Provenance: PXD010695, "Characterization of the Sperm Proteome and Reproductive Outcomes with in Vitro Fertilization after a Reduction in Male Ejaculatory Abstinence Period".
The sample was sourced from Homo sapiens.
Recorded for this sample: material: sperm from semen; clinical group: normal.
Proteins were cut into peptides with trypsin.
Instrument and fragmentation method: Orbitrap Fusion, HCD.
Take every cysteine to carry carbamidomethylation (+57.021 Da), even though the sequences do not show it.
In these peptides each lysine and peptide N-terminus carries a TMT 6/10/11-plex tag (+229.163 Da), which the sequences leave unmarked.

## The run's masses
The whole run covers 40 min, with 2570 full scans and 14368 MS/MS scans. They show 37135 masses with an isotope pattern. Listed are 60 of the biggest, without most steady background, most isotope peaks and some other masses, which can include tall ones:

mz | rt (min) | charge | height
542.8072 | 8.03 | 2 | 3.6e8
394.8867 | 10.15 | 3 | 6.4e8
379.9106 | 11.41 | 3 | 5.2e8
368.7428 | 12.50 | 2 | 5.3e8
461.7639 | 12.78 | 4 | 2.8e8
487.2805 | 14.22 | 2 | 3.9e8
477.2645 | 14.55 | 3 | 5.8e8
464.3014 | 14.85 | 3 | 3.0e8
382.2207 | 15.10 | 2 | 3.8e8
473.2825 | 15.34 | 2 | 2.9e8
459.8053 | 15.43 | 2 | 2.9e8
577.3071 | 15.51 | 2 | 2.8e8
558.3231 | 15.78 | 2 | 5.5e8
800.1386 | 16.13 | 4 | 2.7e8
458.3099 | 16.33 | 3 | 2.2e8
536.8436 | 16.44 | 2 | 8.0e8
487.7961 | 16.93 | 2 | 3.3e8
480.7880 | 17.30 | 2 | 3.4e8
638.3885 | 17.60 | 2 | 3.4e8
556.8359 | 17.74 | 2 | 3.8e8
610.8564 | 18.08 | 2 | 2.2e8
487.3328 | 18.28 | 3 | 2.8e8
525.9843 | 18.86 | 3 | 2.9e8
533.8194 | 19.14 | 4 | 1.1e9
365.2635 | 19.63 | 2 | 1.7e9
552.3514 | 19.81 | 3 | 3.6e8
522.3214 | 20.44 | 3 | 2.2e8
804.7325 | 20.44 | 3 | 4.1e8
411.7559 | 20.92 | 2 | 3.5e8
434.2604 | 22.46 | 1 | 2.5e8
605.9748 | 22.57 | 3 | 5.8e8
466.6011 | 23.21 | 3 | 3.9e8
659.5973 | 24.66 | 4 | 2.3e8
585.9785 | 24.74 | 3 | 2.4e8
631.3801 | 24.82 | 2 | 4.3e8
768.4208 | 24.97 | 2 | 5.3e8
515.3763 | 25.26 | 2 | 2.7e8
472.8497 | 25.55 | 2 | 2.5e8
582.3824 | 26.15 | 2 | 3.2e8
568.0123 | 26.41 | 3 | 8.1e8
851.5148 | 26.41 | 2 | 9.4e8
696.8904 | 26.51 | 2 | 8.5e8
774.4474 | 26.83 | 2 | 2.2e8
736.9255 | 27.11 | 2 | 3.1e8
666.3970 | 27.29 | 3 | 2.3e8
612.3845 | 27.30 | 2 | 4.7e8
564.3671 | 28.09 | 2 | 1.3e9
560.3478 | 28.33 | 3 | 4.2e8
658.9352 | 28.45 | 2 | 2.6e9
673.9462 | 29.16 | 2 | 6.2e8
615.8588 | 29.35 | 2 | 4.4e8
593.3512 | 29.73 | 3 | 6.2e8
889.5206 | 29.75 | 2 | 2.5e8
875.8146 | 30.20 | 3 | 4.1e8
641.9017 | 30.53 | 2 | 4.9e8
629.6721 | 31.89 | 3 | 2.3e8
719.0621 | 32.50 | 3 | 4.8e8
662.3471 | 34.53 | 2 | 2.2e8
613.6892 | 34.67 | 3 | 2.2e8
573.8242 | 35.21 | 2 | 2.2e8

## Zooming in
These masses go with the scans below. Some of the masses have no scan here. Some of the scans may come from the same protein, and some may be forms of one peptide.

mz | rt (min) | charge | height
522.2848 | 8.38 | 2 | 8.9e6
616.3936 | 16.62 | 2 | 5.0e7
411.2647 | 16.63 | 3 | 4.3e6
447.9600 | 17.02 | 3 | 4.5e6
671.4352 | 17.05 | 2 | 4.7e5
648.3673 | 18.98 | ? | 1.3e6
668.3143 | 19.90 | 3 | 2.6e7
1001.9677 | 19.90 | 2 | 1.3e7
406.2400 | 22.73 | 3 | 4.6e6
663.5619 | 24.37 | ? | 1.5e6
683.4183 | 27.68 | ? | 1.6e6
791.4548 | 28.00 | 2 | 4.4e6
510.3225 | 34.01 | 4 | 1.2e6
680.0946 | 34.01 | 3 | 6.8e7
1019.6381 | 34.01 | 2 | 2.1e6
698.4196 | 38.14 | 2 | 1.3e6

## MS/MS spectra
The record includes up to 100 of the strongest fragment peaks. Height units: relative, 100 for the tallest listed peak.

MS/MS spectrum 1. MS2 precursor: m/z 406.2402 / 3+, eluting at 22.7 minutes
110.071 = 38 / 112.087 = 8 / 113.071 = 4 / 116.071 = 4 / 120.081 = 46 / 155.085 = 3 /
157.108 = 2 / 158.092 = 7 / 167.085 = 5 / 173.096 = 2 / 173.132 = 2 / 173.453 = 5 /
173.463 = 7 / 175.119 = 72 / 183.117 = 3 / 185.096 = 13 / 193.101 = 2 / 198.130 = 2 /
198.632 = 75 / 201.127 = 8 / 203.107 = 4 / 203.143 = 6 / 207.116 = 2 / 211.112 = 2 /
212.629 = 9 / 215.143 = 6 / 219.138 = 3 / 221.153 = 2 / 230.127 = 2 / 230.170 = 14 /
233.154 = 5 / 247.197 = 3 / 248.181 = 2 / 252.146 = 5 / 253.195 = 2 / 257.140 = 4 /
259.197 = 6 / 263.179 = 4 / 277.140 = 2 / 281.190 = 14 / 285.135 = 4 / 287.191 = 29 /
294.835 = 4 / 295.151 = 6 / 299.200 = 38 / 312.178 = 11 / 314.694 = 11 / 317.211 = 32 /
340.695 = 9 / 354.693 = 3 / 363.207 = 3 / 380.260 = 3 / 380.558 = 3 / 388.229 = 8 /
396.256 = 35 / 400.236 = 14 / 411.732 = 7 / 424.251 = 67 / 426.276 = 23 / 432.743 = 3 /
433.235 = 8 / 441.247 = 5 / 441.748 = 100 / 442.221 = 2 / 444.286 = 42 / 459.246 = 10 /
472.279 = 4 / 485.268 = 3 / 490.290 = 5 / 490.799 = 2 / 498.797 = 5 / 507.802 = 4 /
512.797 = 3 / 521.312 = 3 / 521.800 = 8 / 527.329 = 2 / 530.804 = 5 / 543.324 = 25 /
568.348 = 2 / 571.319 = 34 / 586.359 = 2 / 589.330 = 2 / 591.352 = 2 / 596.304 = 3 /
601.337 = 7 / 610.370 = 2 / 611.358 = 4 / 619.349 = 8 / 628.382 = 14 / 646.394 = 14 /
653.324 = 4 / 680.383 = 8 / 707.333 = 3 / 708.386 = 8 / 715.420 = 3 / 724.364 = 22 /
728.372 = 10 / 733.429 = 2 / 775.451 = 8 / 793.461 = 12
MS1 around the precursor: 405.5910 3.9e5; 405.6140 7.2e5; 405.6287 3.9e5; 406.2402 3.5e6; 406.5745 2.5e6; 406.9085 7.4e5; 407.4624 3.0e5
Fragment ions: 175.119 (y(1) +R); 312.178 (y(2) +H); 680.383 (y(6)); 340.695 (y(6)++); 793.461 (y(7) +L); 287.191 (b(1) +G); 424.251 (b(2) +H); 212.629 (b(2)++); 521.800 (b(8)++); 157.108 (y(1)-H2O); 158.092 (y(1)-NH3); 295.151 (y(2)-NH3); 775.451 (y(7)-H2O); 388.229 (y(7)-H2O++); 512.797 (b(8)-H2O++); 259.197 (a(1)); 396.256 (a(2)); 400.236 (p-H2O+++); 110.071 (immonium H); 112.087 (immonium R-NH3); 230.170 (whole tag)
Top hit: GHLSAPLHR
Confidence in the match: 80%

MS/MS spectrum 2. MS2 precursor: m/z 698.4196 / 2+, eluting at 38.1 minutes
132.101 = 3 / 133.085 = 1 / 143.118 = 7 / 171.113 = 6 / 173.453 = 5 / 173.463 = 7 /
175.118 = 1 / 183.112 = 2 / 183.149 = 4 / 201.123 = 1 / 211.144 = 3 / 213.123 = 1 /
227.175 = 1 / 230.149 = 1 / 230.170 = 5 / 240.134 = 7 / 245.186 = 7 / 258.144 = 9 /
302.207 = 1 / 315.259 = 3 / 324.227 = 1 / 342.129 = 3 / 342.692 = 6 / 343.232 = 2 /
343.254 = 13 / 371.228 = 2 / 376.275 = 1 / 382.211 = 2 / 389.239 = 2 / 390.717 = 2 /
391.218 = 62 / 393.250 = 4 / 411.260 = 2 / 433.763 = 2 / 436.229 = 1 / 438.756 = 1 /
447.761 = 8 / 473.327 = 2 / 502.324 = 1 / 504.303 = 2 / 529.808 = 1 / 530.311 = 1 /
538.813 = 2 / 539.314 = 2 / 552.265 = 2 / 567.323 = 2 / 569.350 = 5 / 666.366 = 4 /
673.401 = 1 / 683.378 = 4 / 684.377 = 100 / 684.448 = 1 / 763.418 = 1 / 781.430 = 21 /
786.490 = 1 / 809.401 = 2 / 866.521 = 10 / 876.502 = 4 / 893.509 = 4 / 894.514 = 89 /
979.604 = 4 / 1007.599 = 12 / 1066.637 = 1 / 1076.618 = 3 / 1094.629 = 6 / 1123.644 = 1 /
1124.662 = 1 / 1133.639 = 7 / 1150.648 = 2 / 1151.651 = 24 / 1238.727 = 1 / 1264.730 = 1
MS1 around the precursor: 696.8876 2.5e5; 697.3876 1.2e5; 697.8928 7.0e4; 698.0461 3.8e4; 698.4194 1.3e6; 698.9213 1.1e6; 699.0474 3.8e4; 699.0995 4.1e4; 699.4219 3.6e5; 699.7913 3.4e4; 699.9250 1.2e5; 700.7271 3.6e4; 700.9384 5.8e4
Fragment ions: 132.101 (y(1) +L); 245.186 (y(2) +L); 302.207 (y(3) +G); 389.239 (y(4) +S); 502.324 (y(5) +L); 343.254 (b(1) +L); 569.350 (b(3) +PE); 684.377 (b(4) +D); 781.430 (b(5) +P); 894.514 (b(6) +L); 1007.599 (b(7) +L); 1094.629 (b(8) +S); 1151.651 (b(9) +G); 1264.730 (b(10) +L); 227.175 (y(2)-H2O); 371.228 (y(4)-H2O); 666.366 (b(4)-H2O); 763.418 (b(5)-H2O); 876.502 (b(6)-H2O); 1076.618 (b(8)-H2O); 1133.639 (b(9)-H2O); 315.259 (a(1)); 866.521 (a(6)); 979.604 (a(7)); 1066.637 (a(8)); 143.118 (GL-CO internal); 171.113 (GL internal); 183.112 (LS-H2O internal); 183.149 (PL-CO internal); 201.123 (LS internal); 211.144 (PL internal); 240.134 (LSG-H2O internal); 258.144 (LSG internal); 324.227 (PLL internal); 342.129 (PED internal); 411.260 (PLLS internal); 552.265 (PEDPL internal); 230.170 (whole tag)
Top hit: LPEDPLLSGLL
Confidence in the match: 99%

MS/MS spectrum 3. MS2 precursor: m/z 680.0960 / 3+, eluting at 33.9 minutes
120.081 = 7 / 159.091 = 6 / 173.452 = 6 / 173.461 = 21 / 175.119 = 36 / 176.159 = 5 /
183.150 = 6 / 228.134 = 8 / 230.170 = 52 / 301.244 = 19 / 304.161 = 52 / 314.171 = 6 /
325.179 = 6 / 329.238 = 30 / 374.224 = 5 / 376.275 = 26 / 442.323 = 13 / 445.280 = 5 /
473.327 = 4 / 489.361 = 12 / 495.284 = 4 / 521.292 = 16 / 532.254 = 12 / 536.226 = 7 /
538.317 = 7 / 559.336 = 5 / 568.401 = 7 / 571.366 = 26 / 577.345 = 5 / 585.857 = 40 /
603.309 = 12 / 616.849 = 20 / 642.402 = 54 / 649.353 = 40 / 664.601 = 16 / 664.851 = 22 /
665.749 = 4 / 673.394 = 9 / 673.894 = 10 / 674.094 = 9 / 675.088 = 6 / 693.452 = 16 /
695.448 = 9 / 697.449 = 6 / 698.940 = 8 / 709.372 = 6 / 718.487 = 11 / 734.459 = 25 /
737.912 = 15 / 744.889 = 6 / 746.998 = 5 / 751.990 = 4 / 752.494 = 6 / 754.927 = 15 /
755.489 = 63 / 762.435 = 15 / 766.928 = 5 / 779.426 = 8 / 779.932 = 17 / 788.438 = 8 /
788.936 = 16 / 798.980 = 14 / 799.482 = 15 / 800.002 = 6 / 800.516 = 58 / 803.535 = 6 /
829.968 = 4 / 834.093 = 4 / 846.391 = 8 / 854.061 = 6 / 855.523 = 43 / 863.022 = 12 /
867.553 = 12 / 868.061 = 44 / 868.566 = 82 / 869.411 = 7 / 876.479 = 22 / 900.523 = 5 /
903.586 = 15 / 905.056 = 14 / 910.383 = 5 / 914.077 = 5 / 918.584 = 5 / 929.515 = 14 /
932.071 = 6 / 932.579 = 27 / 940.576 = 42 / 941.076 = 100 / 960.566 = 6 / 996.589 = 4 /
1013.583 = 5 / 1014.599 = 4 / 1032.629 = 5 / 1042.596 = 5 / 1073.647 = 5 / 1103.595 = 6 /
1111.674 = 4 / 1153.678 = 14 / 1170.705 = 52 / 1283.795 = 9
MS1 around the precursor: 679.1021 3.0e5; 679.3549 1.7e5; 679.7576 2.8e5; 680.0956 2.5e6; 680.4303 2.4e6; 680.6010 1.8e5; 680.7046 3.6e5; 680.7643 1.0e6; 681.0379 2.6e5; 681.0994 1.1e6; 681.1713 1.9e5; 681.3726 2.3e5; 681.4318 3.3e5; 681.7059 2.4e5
Fragment ions: 175.119 (y(1) +R); 304.161 (y(2) +E); 603.309 (y(5) +GLE); 960.566 (y(6) +K); 1073.647 (y(7) +L); 1170.705 (y(8) +P); 585.857 (y(8)++); 1283.795 (y(9) +L); 698.940 (y(10)++ +L); 734.459 (y(11)++ +A); 798.980 (y(12)++ +E); 855.523 (y(13)++ +L); 329.238 (b(1) +V); 442.323 (b(2) +L); 571.366 (b(3) +E); 642.402 (b(4) +A); 755.489 (b(5) +L); 868.566 (b(6) +L); 718.487 (b(9)++ +PLK); 746.998 (b(10)++ +G); 803.535 (b(11)++ +L); 868.061 (b(12)++ +E); 932.579 (b(13)++ +E); 1153.678 (y(8)-NH3); 577.345 (y(8)-NH3++); 301.244 (a(1)); 674.094 (p-H2O+++); 314.171 (LEA internal); 568.401 (PLK internal); 867.553 (PLKGLE internal); 230.170 (whole tag); 799.482 (y(12)++ isotope)
Top hit: VLEALLPLKGLEER
Confidence in the match: 99%

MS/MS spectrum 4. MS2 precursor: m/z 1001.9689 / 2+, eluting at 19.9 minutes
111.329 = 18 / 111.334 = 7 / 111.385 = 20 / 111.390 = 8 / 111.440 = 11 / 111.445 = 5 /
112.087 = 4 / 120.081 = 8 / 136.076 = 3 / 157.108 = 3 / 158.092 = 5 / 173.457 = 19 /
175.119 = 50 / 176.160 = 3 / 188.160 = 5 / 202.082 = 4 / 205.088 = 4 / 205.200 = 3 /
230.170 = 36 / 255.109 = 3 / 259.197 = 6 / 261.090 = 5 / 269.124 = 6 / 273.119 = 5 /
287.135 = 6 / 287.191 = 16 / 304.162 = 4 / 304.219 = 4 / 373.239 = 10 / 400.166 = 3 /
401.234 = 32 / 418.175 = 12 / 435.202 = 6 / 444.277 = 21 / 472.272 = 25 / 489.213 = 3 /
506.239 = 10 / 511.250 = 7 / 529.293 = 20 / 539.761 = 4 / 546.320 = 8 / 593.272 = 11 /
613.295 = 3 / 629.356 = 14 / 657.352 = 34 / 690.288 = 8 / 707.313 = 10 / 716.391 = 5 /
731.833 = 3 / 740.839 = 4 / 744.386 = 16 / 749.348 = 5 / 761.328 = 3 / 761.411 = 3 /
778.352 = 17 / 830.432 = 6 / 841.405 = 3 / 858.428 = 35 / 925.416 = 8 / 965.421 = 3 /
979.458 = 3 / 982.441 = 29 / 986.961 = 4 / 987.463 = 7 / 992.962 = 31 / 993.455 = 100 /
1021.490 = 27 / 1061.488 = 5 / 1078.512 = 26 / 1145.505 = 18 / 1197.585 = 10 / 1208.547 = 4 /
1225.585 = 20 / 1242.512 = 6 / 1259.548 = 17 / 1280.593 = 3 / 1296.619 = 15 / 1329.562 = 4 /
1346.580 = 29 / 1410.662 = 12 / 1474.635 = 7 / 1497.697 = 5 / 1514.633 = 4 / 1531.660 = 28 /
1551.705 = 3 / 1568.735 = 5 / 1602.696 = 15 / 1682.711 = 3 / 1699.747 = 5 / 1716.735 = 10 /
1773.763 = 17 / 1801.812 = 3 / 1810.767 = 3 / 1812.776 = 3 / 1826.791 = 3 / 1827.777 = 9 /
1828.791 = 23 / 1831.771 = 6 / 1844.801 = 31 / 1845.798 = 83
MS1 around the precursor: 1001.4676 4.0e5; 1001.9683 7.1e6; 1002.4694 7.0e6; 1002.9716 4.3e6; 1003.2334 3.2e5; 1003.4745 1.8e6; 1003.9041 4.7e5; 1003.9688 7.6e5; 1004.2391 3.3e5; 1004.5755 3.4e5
Fragment ions: 175.119 (y(1) +R); 304.162 (y(2) +E); 435.202 (y(3) +M); 506.239 (y(4) +A); 593.272 (y(5) +S); 707.313 (y(6) +N); 778.352 (y(7) +A); 925.416 (y(8) +F); 982.441 (y(9) +G); 1145.505 (y(10) +Y); 1259.548 (y(11) +N); 1346.580 (y(12) +S); 1474.635 (y(13) +Q); 1531.660 (y(14) +G); 1602.696 (y(15) +A); 1716.735 (y(16) +N); 287.191 (b(1) +G); 401.234 (b(2) +N); 472.272 (b(3) +A); 529.293 (b(4) +G); 657.352 (b(5) +Q); 744.386 (b(6) +S); 858.428 (b(7) +N); 1021.490 (b(8) +Y); 1078.512 (b(9) +G); 1225.585 (b(10) +F); 1296.619 (b(11) +A); 1410.662 (b(12) +N); 1497.697 (b(13) +S); 1568.735 (b(14) +A); 157.108 (y(1)-H2O); 158.092 (y(1)-NH3); 287.135 (y(2)-NH3); 418.175 (y(3)-NH3); 489.213 (y(4)-NH3); 690.288 (y(6)-NH3); 761.328 (y(7)-NH3); 965.421 (y(9)-NH3); 1242.512 (y(11)-NH3); 1329.562 (y(12)-NH3); 1514.633 (y(14)-NH3); 841.405 (b(7)-NH3); 1061.488 (b(9)-NH3); 1208.547 (b(10)-NH3); 1551.705 (b(14)-NH3); 259.197 (a(1)); 373.239 (a(2)); 444.277 (a(3)); 629.356 (a(5)); 716.391 (a(6)); 830.432 (a(7)); 1197.585 (a(10)); 992.962 (p-H2O++); 993.455 (p-NH3++); 202.082 (SN internal); 255.109 (GQS-H2O internal); 261.090 (ME internal); 273.119 (GQS internal); 112.087 (immonium R-NH3); 120.081 (immonium F); 136.076 (immonium Y); 230.170 (whole tag)
Top hit: GNAGQSNYGFANSAMER
Confidence in the match: 99%

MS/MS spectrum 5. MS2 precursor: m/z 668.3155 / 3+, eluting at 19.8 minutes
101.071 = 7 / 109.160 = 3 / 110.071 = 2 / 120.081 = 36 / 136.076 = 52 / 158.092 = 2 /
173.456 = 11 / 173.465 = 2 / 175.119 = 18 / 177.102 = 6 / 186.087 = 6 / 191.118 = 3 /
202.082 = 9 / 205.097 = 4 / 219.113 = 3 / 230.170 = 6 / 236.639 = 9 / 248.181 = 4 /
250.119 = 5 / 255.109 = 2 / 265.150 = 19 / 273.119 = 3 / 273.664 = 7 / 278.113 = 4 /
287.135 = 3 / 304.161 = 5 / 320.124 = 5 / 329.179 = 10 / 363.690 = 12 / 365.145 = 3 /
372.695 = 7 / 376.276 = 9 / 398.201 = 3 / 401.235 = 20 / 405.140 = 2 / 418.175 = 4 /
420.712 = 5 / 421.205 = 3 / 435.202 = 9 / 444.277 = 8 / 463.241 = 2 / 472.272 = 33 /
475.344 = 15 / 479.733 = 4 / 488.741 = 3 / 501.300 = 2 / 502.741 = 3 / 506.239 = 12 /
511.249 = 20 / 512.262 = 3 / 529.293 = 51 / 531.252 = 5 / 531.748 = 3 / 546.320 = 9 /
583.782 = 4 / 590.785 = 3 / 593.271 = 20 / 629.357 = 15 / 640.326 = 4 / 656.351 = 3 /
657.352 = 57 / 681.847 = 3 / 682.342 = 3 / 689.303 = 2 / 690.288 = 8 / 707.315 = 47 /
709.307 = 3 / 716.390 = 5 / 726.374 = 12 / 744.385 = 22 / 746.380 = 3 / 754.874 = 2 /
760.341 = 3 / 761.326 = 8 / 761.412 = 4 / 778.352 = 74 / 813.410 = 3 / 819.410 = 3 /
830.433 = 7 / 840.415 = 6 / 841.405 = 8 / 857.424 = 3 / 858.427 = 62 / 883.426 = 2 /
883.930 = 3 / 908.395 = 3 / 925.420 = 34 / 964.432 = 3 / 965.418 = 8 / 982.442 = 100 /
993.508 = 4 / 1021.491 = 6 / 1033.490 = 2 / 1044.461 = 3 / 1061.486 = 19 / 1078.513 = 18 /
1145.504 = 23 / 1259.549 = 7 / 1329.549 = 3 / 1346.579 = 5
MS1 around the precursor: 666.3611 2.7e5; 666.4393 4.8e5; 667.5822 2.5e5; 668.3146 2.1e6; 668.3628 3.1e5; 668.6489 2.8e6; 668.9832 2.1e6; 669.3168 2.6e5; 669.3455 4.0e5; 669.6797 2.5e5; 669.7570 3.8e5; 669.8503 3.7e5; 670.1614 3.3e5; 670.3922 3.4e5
The same neutral mass as scan 4, in a different charge state and at about the same time. Recurring here: that scan's y(5), y(6), y(7), y(8), y(9), y(10), y(11) and y(12).
Fragment ions: 175.119 (y(1) +R); 304.161 (y(2) +E); 435.202 (y(3) +M); 506.239 (y(4) +A); 593.271 (y(5) +S); 707.315 (y(6) +N); 778.352 (y(7) +A); 925.420 (y(8) +F); 982.442 (y(9) +G); 1145.504 (y(10) +Y); 1259.549 (y(11) +N); 1346.579 (y(12) +S); 401.235 (b(2) +GN); 472.272 (b(3) +A); 529.293 (b(4) +G); 657.352 (b(5) +Q); 744.385 (b(6) +S); 858.427 (b(7) +N); 1021.491 (b(8) +Y); 1078.513 (b(9) +G); 158.092 (y(1)-NH3); 287.135 (y(2)-NH3); 418.175 (y(3)-NH3); 689.303 (y(6)-H2O); 690.288 (y(6)-NH3); 760.341 (y(7)-H2O); 761.326 (y(7)-NH3); 908.395 (y(8)-NH3); 964.432 (y(9)-H2O); 965.418 (y(9)-NH3); 1329.549 (y(12)-NH3); 512.262 (b(4)-NH3); 640.326 (b(5)-NH3); 726.374 (b(6)-H2O); 840.415 (b(7)-H2O); 841.405 (b(7)-NH3); 1061.486 (b(9)-NH3); 444.277 (a(3)); 501.300 (a(4)); 629.357 (a(5)); 716.390 (a(6)); 830.433 (a(7)); 177.102 (GF-CO internal); 186.087 (NA internal); 191.118 (FA-CO internal); 202.082 (SN internal); 205.097 (GF internal); 219.113 (FA internal); 250.119 (NY-CO internal); 255.109 (GQS-H2O internal); 273.119 (GQS internal); 278.113 (NY internal); 365.145 (SNY internal); 101.071 (immonium Q); 120.081 (immonium F); 136.076 (immonium Y); 230.170 (whole tag)
Top hit: GNAGQSNYGFANSAMER
Confidence in the match: 99%

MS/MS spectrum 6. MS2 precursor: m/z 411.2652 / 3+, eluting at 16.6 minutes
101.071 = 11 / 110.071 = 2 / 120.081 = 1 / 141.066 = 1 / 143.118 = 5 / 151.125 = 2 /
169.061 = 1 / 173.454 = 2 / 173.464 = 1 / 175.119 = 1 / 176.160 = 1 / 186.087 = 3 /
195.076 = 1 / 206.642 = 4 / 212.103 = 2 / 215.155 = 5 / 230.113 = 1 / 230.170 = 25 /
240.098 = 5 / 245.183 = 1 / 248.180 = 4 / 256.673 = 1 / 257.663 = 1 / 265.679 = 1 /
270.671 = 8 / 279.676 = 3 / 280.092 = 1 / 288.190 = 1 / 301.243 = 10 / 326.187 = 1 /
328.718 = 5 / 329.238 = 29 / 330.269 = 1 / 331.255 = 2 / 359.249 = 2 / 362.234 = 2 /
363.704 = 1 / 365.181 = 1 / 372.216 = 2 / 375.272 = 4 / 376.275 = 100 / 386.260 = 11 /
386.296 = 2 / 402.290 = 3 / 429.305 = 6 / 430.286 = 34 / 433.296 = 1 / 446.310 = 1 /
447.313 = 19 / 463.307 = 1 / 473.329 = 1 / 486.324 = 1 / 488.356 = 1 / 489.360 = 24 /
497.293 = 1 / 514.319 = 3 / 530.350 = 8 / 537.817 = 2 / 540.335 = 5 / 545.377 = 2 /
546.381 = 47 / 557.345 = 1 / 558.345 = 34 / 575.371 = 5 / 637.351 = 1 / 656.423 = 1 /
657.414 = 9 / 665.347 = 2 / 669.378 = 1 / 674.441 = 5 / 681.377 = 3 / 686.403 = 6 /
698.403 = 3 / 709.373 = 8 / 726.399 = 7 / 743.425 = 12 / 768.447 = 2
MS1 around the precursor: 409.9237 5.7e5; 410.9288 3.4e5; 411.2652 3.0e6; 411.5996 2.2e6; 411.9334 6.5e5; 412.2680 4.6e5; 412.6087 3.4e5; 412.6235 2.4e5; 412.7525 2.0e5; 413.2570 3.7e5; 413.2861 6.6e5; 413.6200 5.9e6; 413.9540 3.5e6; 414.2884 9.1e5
Fragment ions: 376.275 (y(1) +K); 489.360 (y(2) +L); 245.183 (y(2)++); 546.381 (y(3) +G); 674.441 (y(4) +Q); 329.238 (b(1) +V); 430.286 (b(2) +T); 558.345 (b(3) +Q); 686.403 (b(4) +Q); 743.425 (b(5) +G); 359.249 (y(1)-NH3); 657.414 (y(4)-NH3); 540.335 (b(3)-H2O); 669.378 (b(4)-NH3); 726.399 (b(5)-NH3); 301.243 (a(1)); 402.290 (a(2)); 530.350 (a(3)); 186.087 (QG internal); 212.103 (TQ-H2O internal); 230.113 (TQ internal); 101.071 (immonium Q); 230.170 (whole tag)
Top hit: VTQQGLK
Confidence in the match: 99%

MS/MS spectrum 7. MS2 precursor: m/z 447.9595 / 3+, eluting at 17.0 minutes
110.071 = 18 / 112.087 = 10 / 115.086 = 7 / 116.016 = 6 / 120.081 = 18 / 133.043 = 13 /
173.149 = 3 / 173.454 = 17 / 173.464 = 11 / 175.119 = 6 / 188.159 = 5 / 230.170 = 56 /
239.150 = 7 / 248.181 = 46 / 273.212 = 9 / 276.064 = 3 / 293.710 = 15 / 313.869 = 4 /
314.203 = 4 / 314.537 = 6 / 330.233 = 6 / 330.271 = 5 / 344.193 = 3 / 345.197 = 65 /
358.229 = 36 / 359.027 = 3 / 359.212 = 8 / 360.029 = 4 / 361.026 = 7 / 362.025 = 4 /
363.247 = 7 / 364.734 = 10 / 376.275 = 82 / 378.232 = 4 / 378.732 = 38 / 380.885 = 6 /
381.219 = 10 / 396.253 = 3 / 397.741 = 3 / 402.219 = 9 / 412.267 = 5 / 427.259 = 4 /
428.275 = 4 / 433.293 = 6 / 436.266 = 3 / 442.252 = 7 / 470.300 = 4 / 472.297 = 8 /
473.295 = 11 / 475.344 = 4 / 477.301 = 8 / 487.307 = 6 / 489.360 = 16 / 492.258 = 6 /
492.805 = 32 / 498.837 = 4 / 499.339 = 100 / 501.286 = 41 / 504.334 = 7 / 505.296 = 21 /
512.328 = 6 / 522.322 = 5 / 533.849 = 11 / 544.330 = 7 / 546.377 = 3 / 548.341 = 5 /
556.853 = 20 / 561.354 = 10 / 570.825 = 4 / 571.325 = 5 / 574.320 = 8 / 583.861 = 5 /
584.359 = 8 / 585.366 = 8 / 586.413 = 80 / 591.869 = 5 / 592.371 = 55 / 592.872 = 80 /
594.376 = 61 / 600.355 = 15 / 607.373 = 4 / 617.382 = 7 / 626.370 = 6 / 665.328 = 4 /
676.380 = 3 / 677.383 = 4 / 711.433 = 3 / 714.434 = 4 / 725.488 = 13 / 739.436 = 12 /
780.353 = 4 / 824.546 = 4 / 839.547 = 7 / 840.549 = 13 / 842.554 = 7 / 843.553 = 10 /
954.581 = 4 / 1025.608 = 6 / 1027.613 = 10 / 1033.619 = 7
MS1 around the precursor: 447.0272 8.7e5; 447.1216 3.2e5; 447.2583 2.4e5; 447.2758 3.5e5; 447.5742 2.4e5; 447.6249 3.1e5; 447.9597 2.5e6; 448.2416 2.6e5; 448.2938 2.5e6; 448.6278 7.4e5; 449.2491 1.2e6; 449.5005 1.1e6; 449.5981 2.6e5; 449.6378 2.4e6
Fragment ions: 376.275 (y(1) +K); 489.360 (y(2) +L); 586.413 (y(3) +P); 293.710 (y(3)++); 499.339 (y(7)++); 345.197 (b(1) +D); 402.219 (b(2) +G); 501.286 (b(3) +V); 600.355 (b(4) +V); 378.732 (b(5)++ +R); 427.259 (b(6)++ +P); 725.488 (y(4)-NH3); 363.247 (y(4)-NH3++); 739.436 (b(5)-NH3); 473.295 (a(3)); 412.267 (GVVR internal); 112.087 (immonium R-NH3); 230.170 (whole tag)
Top hit: DGVVRPLK
Confidence in the match: 99%

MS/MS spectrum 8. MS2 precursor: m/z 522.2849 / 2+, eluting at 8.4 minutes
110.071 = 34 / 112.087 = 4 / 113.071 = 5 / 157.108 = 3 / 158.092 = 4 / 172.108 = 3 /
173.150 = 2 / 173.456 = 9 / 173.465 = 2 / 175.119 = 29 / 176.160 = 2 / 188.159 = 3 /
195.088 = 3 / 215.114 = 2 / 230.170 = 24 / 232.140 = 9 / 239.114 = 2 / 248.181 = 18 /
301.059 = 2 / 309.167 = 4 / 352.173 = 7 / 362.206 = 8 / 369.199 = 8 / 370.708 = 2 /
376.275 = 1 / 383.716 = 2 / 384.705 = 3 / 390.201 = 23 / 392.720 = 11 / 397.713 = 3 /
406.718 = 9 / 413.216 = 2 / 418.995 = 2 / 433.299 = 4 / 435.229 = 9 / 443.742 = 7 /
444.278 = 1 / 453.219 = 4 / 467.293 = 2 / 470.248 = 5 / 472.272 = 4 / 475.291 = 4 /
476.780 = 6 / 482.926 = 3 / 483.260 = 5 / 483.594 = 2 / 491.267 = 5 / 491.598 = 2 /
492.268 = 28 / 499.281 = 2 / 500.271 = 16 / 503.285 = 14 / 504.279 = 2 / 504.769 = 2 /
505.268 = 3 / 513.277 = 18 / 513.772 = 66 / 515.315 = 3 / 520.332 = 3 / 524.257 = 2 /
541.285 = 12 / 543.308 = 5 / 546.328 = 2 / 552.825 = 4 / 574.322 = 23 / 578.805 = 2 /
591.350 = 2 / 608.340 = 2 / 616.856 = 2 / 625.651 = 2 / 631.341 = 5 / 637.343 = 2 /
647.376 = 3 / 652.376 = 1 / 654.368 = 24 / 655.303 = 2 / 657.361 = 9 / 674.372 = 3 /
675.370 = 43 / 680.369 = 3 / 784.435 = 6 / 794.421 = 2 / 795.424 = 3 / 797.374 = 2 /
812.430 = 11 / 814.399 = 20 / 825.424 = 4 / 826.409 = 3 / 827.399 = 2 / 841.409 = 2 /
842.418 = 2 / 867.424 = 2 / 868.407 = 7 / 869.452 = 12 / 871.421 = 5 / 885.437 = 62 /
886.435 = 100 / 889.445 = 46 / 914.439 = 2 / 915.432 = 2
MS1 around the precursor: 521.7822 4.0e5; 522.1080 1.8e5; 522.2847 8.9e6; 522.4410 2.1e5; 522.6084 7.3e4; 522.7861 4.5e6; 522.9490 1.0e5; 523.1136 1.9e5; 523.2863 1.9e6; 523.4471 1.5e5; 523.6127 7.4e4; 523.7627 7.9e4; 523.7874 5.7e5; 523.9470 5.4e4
Fragment ions: 175.119 (y(1) +R); 232.140 (y(2) +G); 369.199 (y(3) +H); 470.248 (y(4) +T); 541.285 (y(5) +A); 654.368 (y(6) +L); 390.201 (b(1) +C); 503.285 (b(2) +L); 574.322 (b(3) +A); 675.370 (b(4) +T); 812.430 (b(5) +H); 406.718 (b(5)++); 869.452 (b(6) +G); 435.229 (b(6)++); 157.108 (y(1)-H2O); 158.092 (y(1)-NH3); 215.114 (y(2)-NH3); 352.173 (y(3)-NH3); 453.219 (y(4)-NH3); 524.257 (y(5)-NH3); 637.343 (y(6)-NH3); 657.361 (b(4)-H2O); 794.421 (b(5)-H2O); 397.713 (b(5)-H2O++); 362.206 (a(1)); 475.291 (a(2)); 546.328 (a(3)); 647.376 (a(4)); 784.435 (a(5)); 513.277 (p-H2O++); 513.772 (p-NH3++); 195.088 (HG internal); 239.114 (TH internal); 110.071 (immonium H); 112.087 (immonium R-NH3); 230.170 (whole tag)
Top hit: CLATHGR
Confidence in the match: 99%

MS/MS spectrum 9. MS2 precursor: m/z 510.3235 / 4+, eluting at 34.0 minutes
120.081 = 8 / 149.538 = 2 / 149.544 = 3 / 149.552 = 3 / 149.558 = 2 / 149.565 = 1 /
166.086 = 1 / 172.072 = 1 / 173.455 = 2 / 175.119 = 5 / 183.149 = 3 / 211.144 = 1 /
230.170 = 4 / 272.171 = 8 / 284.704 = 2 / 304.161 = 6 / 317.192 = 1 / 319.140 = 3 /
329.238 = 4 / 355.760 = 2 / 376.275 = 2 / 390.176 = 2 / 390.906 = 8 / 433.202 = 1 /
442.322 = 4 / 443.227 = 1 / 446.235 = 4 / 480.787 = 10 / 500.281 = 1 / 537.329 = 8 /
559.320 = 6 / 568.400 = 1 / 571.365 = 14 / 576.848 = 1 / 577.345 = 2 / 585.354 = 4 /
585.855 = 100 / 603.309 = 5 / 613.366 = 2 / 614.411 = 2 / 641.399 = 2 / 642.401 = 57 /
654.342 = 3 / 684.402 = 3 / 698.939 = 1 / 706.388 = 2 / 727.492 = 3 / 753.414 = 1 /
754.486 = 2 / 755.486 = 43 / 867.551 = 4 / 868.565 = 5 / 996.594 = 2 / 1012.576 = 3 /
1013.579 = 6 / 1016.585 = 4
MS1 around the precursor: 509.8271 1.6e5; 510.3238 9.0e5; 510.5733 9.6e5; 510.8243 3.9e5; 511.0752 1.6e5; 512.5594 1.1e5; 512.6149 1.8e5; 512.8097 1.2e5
The same neutral mass as scan 3, at another charge and at about the same time. The peaks in common include that scan's b(4), b(5), b(6), y(1), y(2), y(5), y(8)++ and y(10)++.
Fragment ions: 175.119 (y(1) +R); 304.161 (y(2) +E); 433.202 (y(3) +E); 603.309 (y(5) +GL); 480.787 (y(6)++ +K); 537.329 (y(7)++ +L); 585.855 (y(8)++ +P); 390.906 (y(8)+++); 698.939 (y(10)++ +LL); 329.238 (b(1) +V); 442.322 (b(2) +L); 571.365 (b(3) +E); 642.401 (b(4) +A); 755.486 (b(5) +L); 868.565 (b(6) +L); 576.848 (y(8)-H2O++); 577.345 (y(8)-NH3++); 614.411 (a(4)); 727.492 (a(5)); 183.149 (LP-CO internal); 211.144 (LP internal); 568.400 (PLK internal); 867.551 (PLKGLE internal); 230.170 (whole tag)
Top hit: VLEALLPLKGLEER
Confidence in the match: 99%

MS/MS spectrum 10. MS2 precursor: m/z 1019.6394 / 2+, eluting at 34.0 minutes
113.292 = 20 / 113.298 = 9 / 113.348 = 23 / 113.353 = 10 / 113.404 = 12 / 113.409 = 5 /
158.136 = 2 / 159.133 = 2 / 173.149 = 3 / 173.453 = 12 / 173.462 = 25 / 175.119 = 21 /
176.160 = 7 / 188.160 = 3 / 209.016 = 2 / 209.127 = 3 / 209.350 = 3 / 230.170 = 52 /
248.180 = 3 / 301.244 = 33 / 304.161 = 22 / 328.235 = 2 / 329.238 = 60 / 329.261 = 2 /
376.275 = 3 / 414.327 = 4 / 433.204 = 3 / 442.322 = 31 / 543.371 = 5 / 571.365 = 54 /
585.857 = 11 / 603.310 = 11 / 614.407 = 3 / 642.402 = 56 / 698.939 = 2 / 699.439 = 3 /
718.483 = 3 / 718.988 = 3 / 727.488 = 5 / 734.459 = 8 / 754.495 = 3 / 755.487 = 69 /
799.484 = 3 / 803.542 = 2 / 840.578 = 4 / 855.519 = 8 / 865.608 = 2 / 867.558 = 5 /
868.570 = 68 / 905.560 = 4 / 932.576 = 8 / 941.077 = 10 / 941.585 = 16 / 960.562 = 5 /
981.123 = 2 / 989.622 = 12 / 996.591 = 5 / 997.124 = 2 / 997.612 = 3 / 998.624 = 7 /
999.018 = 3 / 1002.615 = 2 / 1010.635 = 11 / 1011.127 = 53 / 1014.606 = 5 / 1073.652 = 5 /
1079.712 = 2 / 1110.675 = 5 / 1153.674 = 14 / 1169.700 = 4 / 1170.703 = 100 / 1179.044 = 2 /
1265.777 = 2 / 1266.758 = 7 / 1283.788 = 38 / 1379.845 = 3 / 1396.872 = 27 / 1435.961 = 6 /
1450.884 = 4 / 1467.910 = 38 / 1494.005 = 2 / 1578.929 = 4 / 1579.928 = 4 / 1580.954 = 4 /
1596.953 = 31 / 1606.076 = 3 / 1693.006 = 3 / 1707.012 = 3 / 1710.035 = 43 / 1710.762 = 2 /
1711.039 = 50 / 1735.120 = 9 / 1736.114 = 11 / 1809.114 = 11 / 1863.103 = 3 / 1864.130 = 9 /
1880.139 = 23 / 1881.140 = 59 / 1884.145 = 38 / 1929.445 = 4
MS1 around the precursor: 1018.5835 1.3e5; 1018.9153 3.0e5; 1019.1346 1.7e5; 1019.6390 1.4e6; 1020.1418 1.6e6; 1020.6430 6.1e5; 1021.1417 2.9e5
Same neutral mass as scan 9, at another charge and at about the same time. Recurring here: that scan's b(5), b(6), y(1), y(2), y(3), y(5), y(8)++ and y(10)++.
Fragment ions: 175.119 (y(1) +R); 304.161 (y(2) +E); 433.204 (y(3) +E); 603.310 (y(5) +GL); 960.562 (y(6) +K); 1073.652 (y(7) +L); 1170.703 (y(8) +P); 585.857 (y(8)++); 1283.788 (y(9) +L); 1396.872 (y(10) +L); 698.939 (y(10)++); 1467.910 (y(11) +A); 734.459 (y(11)++); 1596.953 (y(12) +E); 1710.035 (y(13) +L); 855.519 (y(13)++); 329.238 (b(1) +V); 442.322 (b(2) +L); 571.365 (b(3) +E); 642.402 (b(4) +A); 755.487 (b(5) +L); 868.570 (b(6) +L); 1435.961 (b(9) +PLK); 718.483 (b(9)++); 1606.076 (b(11) +GL); 803.542 (b(11)++); 1735.120 (b(12) +E); 932.576 (b(13)++ +E); 1153.674 (y(8)-NH3); 1265.777 (y(9)-H2O); 1266.758 (y(9)-NH3); 1379.845 (y(10)-NH3); 1450.884 (y(11)-NH3); 1578.929 (y(12)-H2O); 1579.928 (y(12)-NH3); 1693.006 (y(13)-NH3); 301.244 (a(1)); 414.327 (a(2)); 543.371 (a(3)); 614.407 (a(4)); 727.488 (a(5)); 840.578 (a(6)); 1010.635 (p-H2O++); 1011.127 (p-NH3++); 230.170 (whole tag); 699.439 (y(10)++ isotope); 718.988 (b(9)++ isotope); 1711.039 (y(13) isotope); 1736.114 (b(12) isotope)
Top hit: VLEALLPLKGLEER
Confidence in the match: 99%

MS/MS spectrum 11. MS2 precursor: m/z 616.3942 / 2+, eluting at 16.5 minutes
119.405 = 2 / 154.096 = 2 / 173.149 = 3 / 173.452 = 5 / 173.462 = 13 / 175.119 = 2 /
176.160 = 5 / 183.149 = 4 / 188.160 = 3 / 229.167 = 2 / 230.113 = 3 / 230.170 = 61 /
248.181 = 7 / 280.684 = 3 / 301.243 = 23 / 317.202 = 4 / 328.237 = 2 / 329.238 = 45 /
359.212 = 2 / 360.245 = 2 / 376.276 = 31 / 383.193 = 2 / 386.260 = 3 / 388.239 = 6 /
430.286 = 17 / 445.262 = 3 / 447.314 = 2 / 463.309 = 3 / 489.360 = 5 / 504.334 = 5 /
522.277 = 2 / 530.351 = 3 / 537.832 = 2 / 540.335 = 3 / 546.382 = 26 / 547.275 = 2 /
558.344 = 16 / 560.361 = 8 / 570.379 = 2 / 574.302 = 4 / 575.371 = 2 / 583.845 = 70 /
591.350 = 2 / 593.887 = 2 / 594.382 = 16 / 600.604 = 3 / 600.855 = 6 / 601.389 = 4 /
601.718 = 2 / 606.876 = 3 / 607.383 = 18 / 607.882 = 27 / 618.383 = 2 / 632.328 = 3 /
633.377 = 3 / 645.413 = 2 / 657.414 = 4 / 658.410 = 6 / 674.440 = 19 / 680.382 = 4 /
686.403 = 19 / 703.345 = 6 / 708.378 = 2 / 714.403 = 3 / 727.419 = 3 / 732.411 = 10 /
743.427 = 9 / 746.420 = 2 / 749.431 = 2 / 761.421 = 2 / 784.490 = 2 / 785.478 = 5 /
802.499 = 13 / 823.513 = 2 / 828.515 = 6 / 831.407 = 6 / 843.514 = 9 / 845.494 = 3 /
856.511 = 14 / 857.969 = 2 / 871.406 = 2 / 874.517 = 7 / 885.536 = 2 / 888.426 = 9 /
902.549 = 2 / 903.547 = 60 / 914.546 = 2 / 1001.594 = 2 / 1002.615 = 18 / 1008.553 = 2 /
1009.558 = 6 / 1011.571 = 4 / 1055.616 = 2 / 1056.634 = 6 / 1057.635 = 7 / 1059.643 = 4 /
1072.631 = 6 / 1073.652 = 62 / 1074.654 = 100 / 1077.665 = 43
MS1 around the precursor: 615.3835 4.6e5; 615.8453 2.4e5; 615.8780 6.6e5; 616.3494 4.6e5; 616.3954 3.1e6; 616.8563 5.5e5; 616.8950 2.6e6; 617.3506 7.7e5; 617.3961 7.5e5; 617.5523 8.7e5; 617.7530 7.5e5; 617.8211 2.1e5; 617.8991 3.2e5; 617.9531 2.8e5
The same neutral mass as scan 6, in a different charge state and at about the same time. Recurring here: scan 6's b(2), b(3), b(4), b(5), y(1), y(2), y(3) and y(4).
Fragment ions: 376.276 (y(1) +K); 489.360 (y(2) +L); 546.382 (y(3) +G); 674.440 (y(4) +Q); 802.499 (y(5) +Q); 903.547 (y(6) +T); 329.238 (b(1) +V); 430.286 (b(2) +T); 558.344 (b(3) +Q); 686.403 (b(4) +Q); 743.427 (b(5) +G); 856.511 (b(6) +L); 657.414 (y(4)-NH3); 785.478 (y(5)-NH3); 885.536 (y(6)-H2O); 540.335 (b(3)-H2O); 301.243 (a(1)); 530.351 (a(3)); 658.410 (a(4)); 828.515 (a(6)); 607.383 (p-H2O++); 607.882 (p-NH3++); 230.170 (whole tag)
Top hit: VTQQGLK
Confidence in the match: 99%

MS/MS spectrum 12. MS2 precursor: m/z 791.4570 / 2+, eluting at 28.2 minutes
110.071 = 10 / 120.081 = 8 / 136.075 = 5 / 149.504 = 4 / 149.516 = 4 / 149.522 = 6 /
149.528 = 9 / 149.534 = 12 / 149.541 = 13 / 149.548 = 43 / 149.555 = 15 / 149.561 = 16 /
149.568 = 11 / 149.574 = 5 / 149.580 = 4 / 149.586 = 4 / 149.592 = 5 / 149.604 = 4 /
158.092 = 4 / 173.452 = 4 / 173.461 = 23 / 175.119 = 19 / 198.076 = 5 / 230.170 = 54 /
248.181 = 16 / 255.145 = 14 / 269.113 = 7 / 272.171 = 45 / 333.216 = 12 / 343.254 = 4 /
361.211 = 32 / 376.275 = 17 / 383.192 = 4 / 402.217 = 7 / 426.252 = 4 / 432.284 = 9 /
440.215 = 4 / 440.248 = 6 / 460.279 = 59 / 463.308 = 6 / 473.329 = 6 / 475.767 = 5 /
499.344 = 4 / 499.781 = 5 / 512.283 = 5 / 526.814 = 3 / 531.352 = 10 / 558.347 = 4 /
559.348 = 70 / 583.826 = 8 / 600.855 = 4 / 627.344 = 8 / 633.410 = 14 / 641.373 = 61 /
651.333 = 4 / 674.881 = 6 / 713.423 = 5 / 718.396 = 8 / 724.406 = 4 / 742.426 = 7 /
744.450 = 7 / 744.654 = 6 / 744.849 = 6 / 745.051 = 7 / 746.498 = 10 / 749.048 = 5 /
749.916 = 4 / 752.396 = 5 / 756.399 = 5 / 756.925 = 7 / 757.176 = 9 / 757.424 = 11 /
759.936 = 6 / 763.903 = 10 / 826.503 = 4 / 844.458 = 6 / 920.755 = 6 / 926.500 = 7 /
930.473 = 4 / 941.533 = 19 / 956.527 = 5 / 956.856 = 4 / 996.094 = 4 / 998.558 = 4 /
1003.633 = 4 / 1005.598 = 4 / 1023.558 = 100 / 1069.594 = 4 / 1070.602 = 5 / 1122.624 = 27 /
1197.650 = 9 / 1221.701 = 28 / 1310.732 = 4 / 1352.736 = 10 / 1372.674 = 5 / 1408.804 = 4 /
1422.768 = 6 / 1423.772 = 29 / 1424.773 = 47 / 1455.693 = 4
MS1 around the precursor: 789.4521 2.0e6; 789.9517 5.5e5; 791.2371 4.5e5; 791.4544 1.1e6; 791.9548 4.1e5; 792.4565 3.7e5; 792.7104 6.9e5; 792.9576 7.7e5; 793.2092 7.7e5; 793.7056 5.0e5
Fragment ions: 175.119 (y(1) +R); 272.171 (y(2) +P); 641.373 (y(6)); 756.399 (y(7) +D); 926.500 (y(9) +GL); 1023.558 (y(10) +P); 512.283 (y(10)++); 1122.624 (y(11) +V); 1221.701 (y(12) +V); 361.211 (b(1) +M); 460.279 (b(2) +V); 559.348 (b(3) +V); 713.423 (b(5) +PG); 826.503 (b(6) +L); 941.533 (b(7) +D); 998.558 (b(8) +G); 1069.594 (b(9) +A); 1197.650 (b(10) +Q); 1310.732 (b(11) +I); 158.092 (y(1)-NH3); 255.145 (y(2)-NH3); 333.216 (a(1)); 432.284 (a(2)); 531.352 (a(3)); 383.192 (PGLD internal); 440.215 (PGLDG internal); 230.170 (whole tag)
Top hit: MVVPGLDGAQIPR
Confidence in the match: 99%

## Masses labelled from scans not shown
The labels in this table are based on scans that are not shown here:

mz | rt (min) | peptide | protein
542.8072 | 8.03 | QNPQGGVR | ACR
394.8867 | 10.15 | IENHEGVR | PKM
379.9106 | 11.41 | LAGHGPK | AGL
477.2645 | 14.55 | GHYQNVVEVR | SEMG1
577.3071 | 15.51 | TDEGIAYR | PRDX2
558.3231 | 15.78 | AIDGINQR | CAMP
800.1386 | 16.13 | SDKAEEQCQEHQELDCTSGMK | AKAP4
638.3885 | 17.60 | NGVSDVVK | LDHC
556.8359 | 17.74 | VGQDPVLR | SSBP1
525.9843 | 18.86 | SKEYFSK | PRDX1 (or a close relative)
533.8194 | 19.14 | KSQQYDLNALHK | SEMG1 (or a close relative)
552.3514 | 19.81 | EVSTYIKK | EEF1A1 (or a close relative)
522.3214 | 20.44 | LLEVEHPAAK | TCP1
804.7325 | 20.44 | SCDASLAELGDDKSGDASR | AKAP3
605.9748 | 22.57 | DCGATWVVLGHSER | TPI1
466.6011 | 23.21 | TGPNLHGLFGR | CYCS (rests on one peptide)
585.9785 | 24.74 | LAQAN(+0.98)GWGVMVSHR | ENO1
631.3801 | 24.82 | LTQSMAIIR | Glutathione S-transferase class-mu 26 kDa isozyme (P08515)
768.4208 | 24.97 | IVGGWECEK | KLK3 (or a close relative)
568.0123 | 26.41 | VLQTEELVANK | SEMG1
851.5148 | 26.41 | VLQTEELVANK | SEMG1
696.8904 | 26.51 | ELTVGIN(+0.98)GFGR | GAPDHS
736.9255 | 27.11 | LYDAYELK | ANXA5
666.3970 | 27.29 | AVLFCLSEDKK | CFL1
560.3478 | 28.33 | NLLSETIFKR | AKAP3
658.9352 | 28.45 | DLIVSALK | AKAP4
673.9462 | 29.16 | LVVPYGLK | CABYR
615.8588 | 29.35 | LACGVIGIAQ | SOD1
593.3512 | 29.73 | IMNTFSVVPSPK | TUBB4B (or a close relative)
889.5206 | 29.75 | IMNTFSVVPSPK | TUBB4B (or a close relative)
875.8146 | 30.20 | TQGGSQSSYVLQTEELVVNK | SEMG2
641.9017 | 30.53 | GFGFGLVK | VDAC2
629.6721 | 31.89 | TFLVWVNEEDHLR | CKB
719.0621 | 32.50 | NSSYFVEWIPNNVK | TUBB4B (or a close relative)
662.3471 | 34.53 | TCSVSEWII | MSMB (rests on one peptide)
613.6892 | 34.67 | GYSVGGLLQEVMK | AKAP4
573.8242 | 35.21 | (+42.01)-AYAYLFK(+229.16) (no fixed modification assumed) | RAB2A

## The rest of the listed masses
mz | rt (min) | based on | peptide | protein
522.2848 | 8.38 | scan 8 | CLATHGR | FASN
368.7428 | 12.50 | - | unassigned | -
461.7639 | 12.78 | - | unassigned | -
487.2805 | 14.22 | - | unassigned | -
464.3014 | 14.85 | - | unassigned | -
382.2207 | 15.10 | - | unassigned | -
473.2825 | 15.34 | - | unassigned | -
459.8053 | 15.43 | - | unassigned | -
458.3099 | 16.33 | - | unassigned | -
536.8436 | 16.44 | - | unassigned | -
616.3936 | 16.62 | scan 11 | VTQQGLK | FASN
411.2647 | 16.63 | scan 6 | VTQQGLK | FASN
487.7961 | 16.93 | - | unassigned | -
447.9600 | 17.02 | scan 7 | DGVVRPLK | FASN
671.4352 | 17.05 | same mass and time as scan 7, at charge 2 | DGVVRPLK | FASN
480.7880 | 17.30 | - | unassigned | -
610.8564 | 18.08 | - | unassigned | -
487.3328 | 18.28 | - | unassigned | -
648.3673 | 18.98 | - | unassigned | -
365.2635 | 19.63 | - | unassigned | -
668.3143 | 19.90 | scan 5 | GNAGQSNYGFANSAMER | FASN
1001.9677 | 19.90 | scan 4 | GNAGQSNYGFANSAMER | FASN
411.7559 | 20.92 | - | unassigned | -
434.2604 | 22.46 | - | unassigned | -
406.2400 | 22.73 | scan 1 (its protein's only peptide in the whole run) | GHLSAPLHR (uncertain) | CEACAM1, if the peptide is right (rests on one peptide)
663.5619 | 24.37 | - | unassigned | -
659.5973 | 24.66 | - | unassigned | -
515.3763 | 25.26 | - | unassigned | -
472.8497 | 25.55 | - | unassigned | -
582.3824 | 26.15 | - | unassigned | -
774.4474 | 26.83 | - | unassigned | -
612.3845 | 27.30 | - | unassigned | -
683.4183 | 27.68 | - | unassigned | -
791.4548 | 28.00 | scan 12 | MVVPGLDGAQIPR | FASN
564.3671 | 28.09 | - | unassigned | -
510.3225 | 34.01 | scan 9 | VLEALLPLKGLEER | FASN
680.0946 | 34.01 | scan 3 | VLEALLPLKGLEER | FASN
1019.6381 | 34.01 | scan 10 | VLEALLPLKGLEER | FASN
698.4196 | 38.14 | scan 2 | LPEDPLLSGLL | FASN

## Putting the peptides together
- Scans 2, 3, 4, 5, 6, 7, 8, 9, 10, 11 and 12: 7 peptides of Fatty acid synthase (FASN, P49327). These scans cover residues 1152-1171, 1209-1219, 1759-1765, 1820-1827, 2027-2043 and 2383-2396 of its 2511 residues.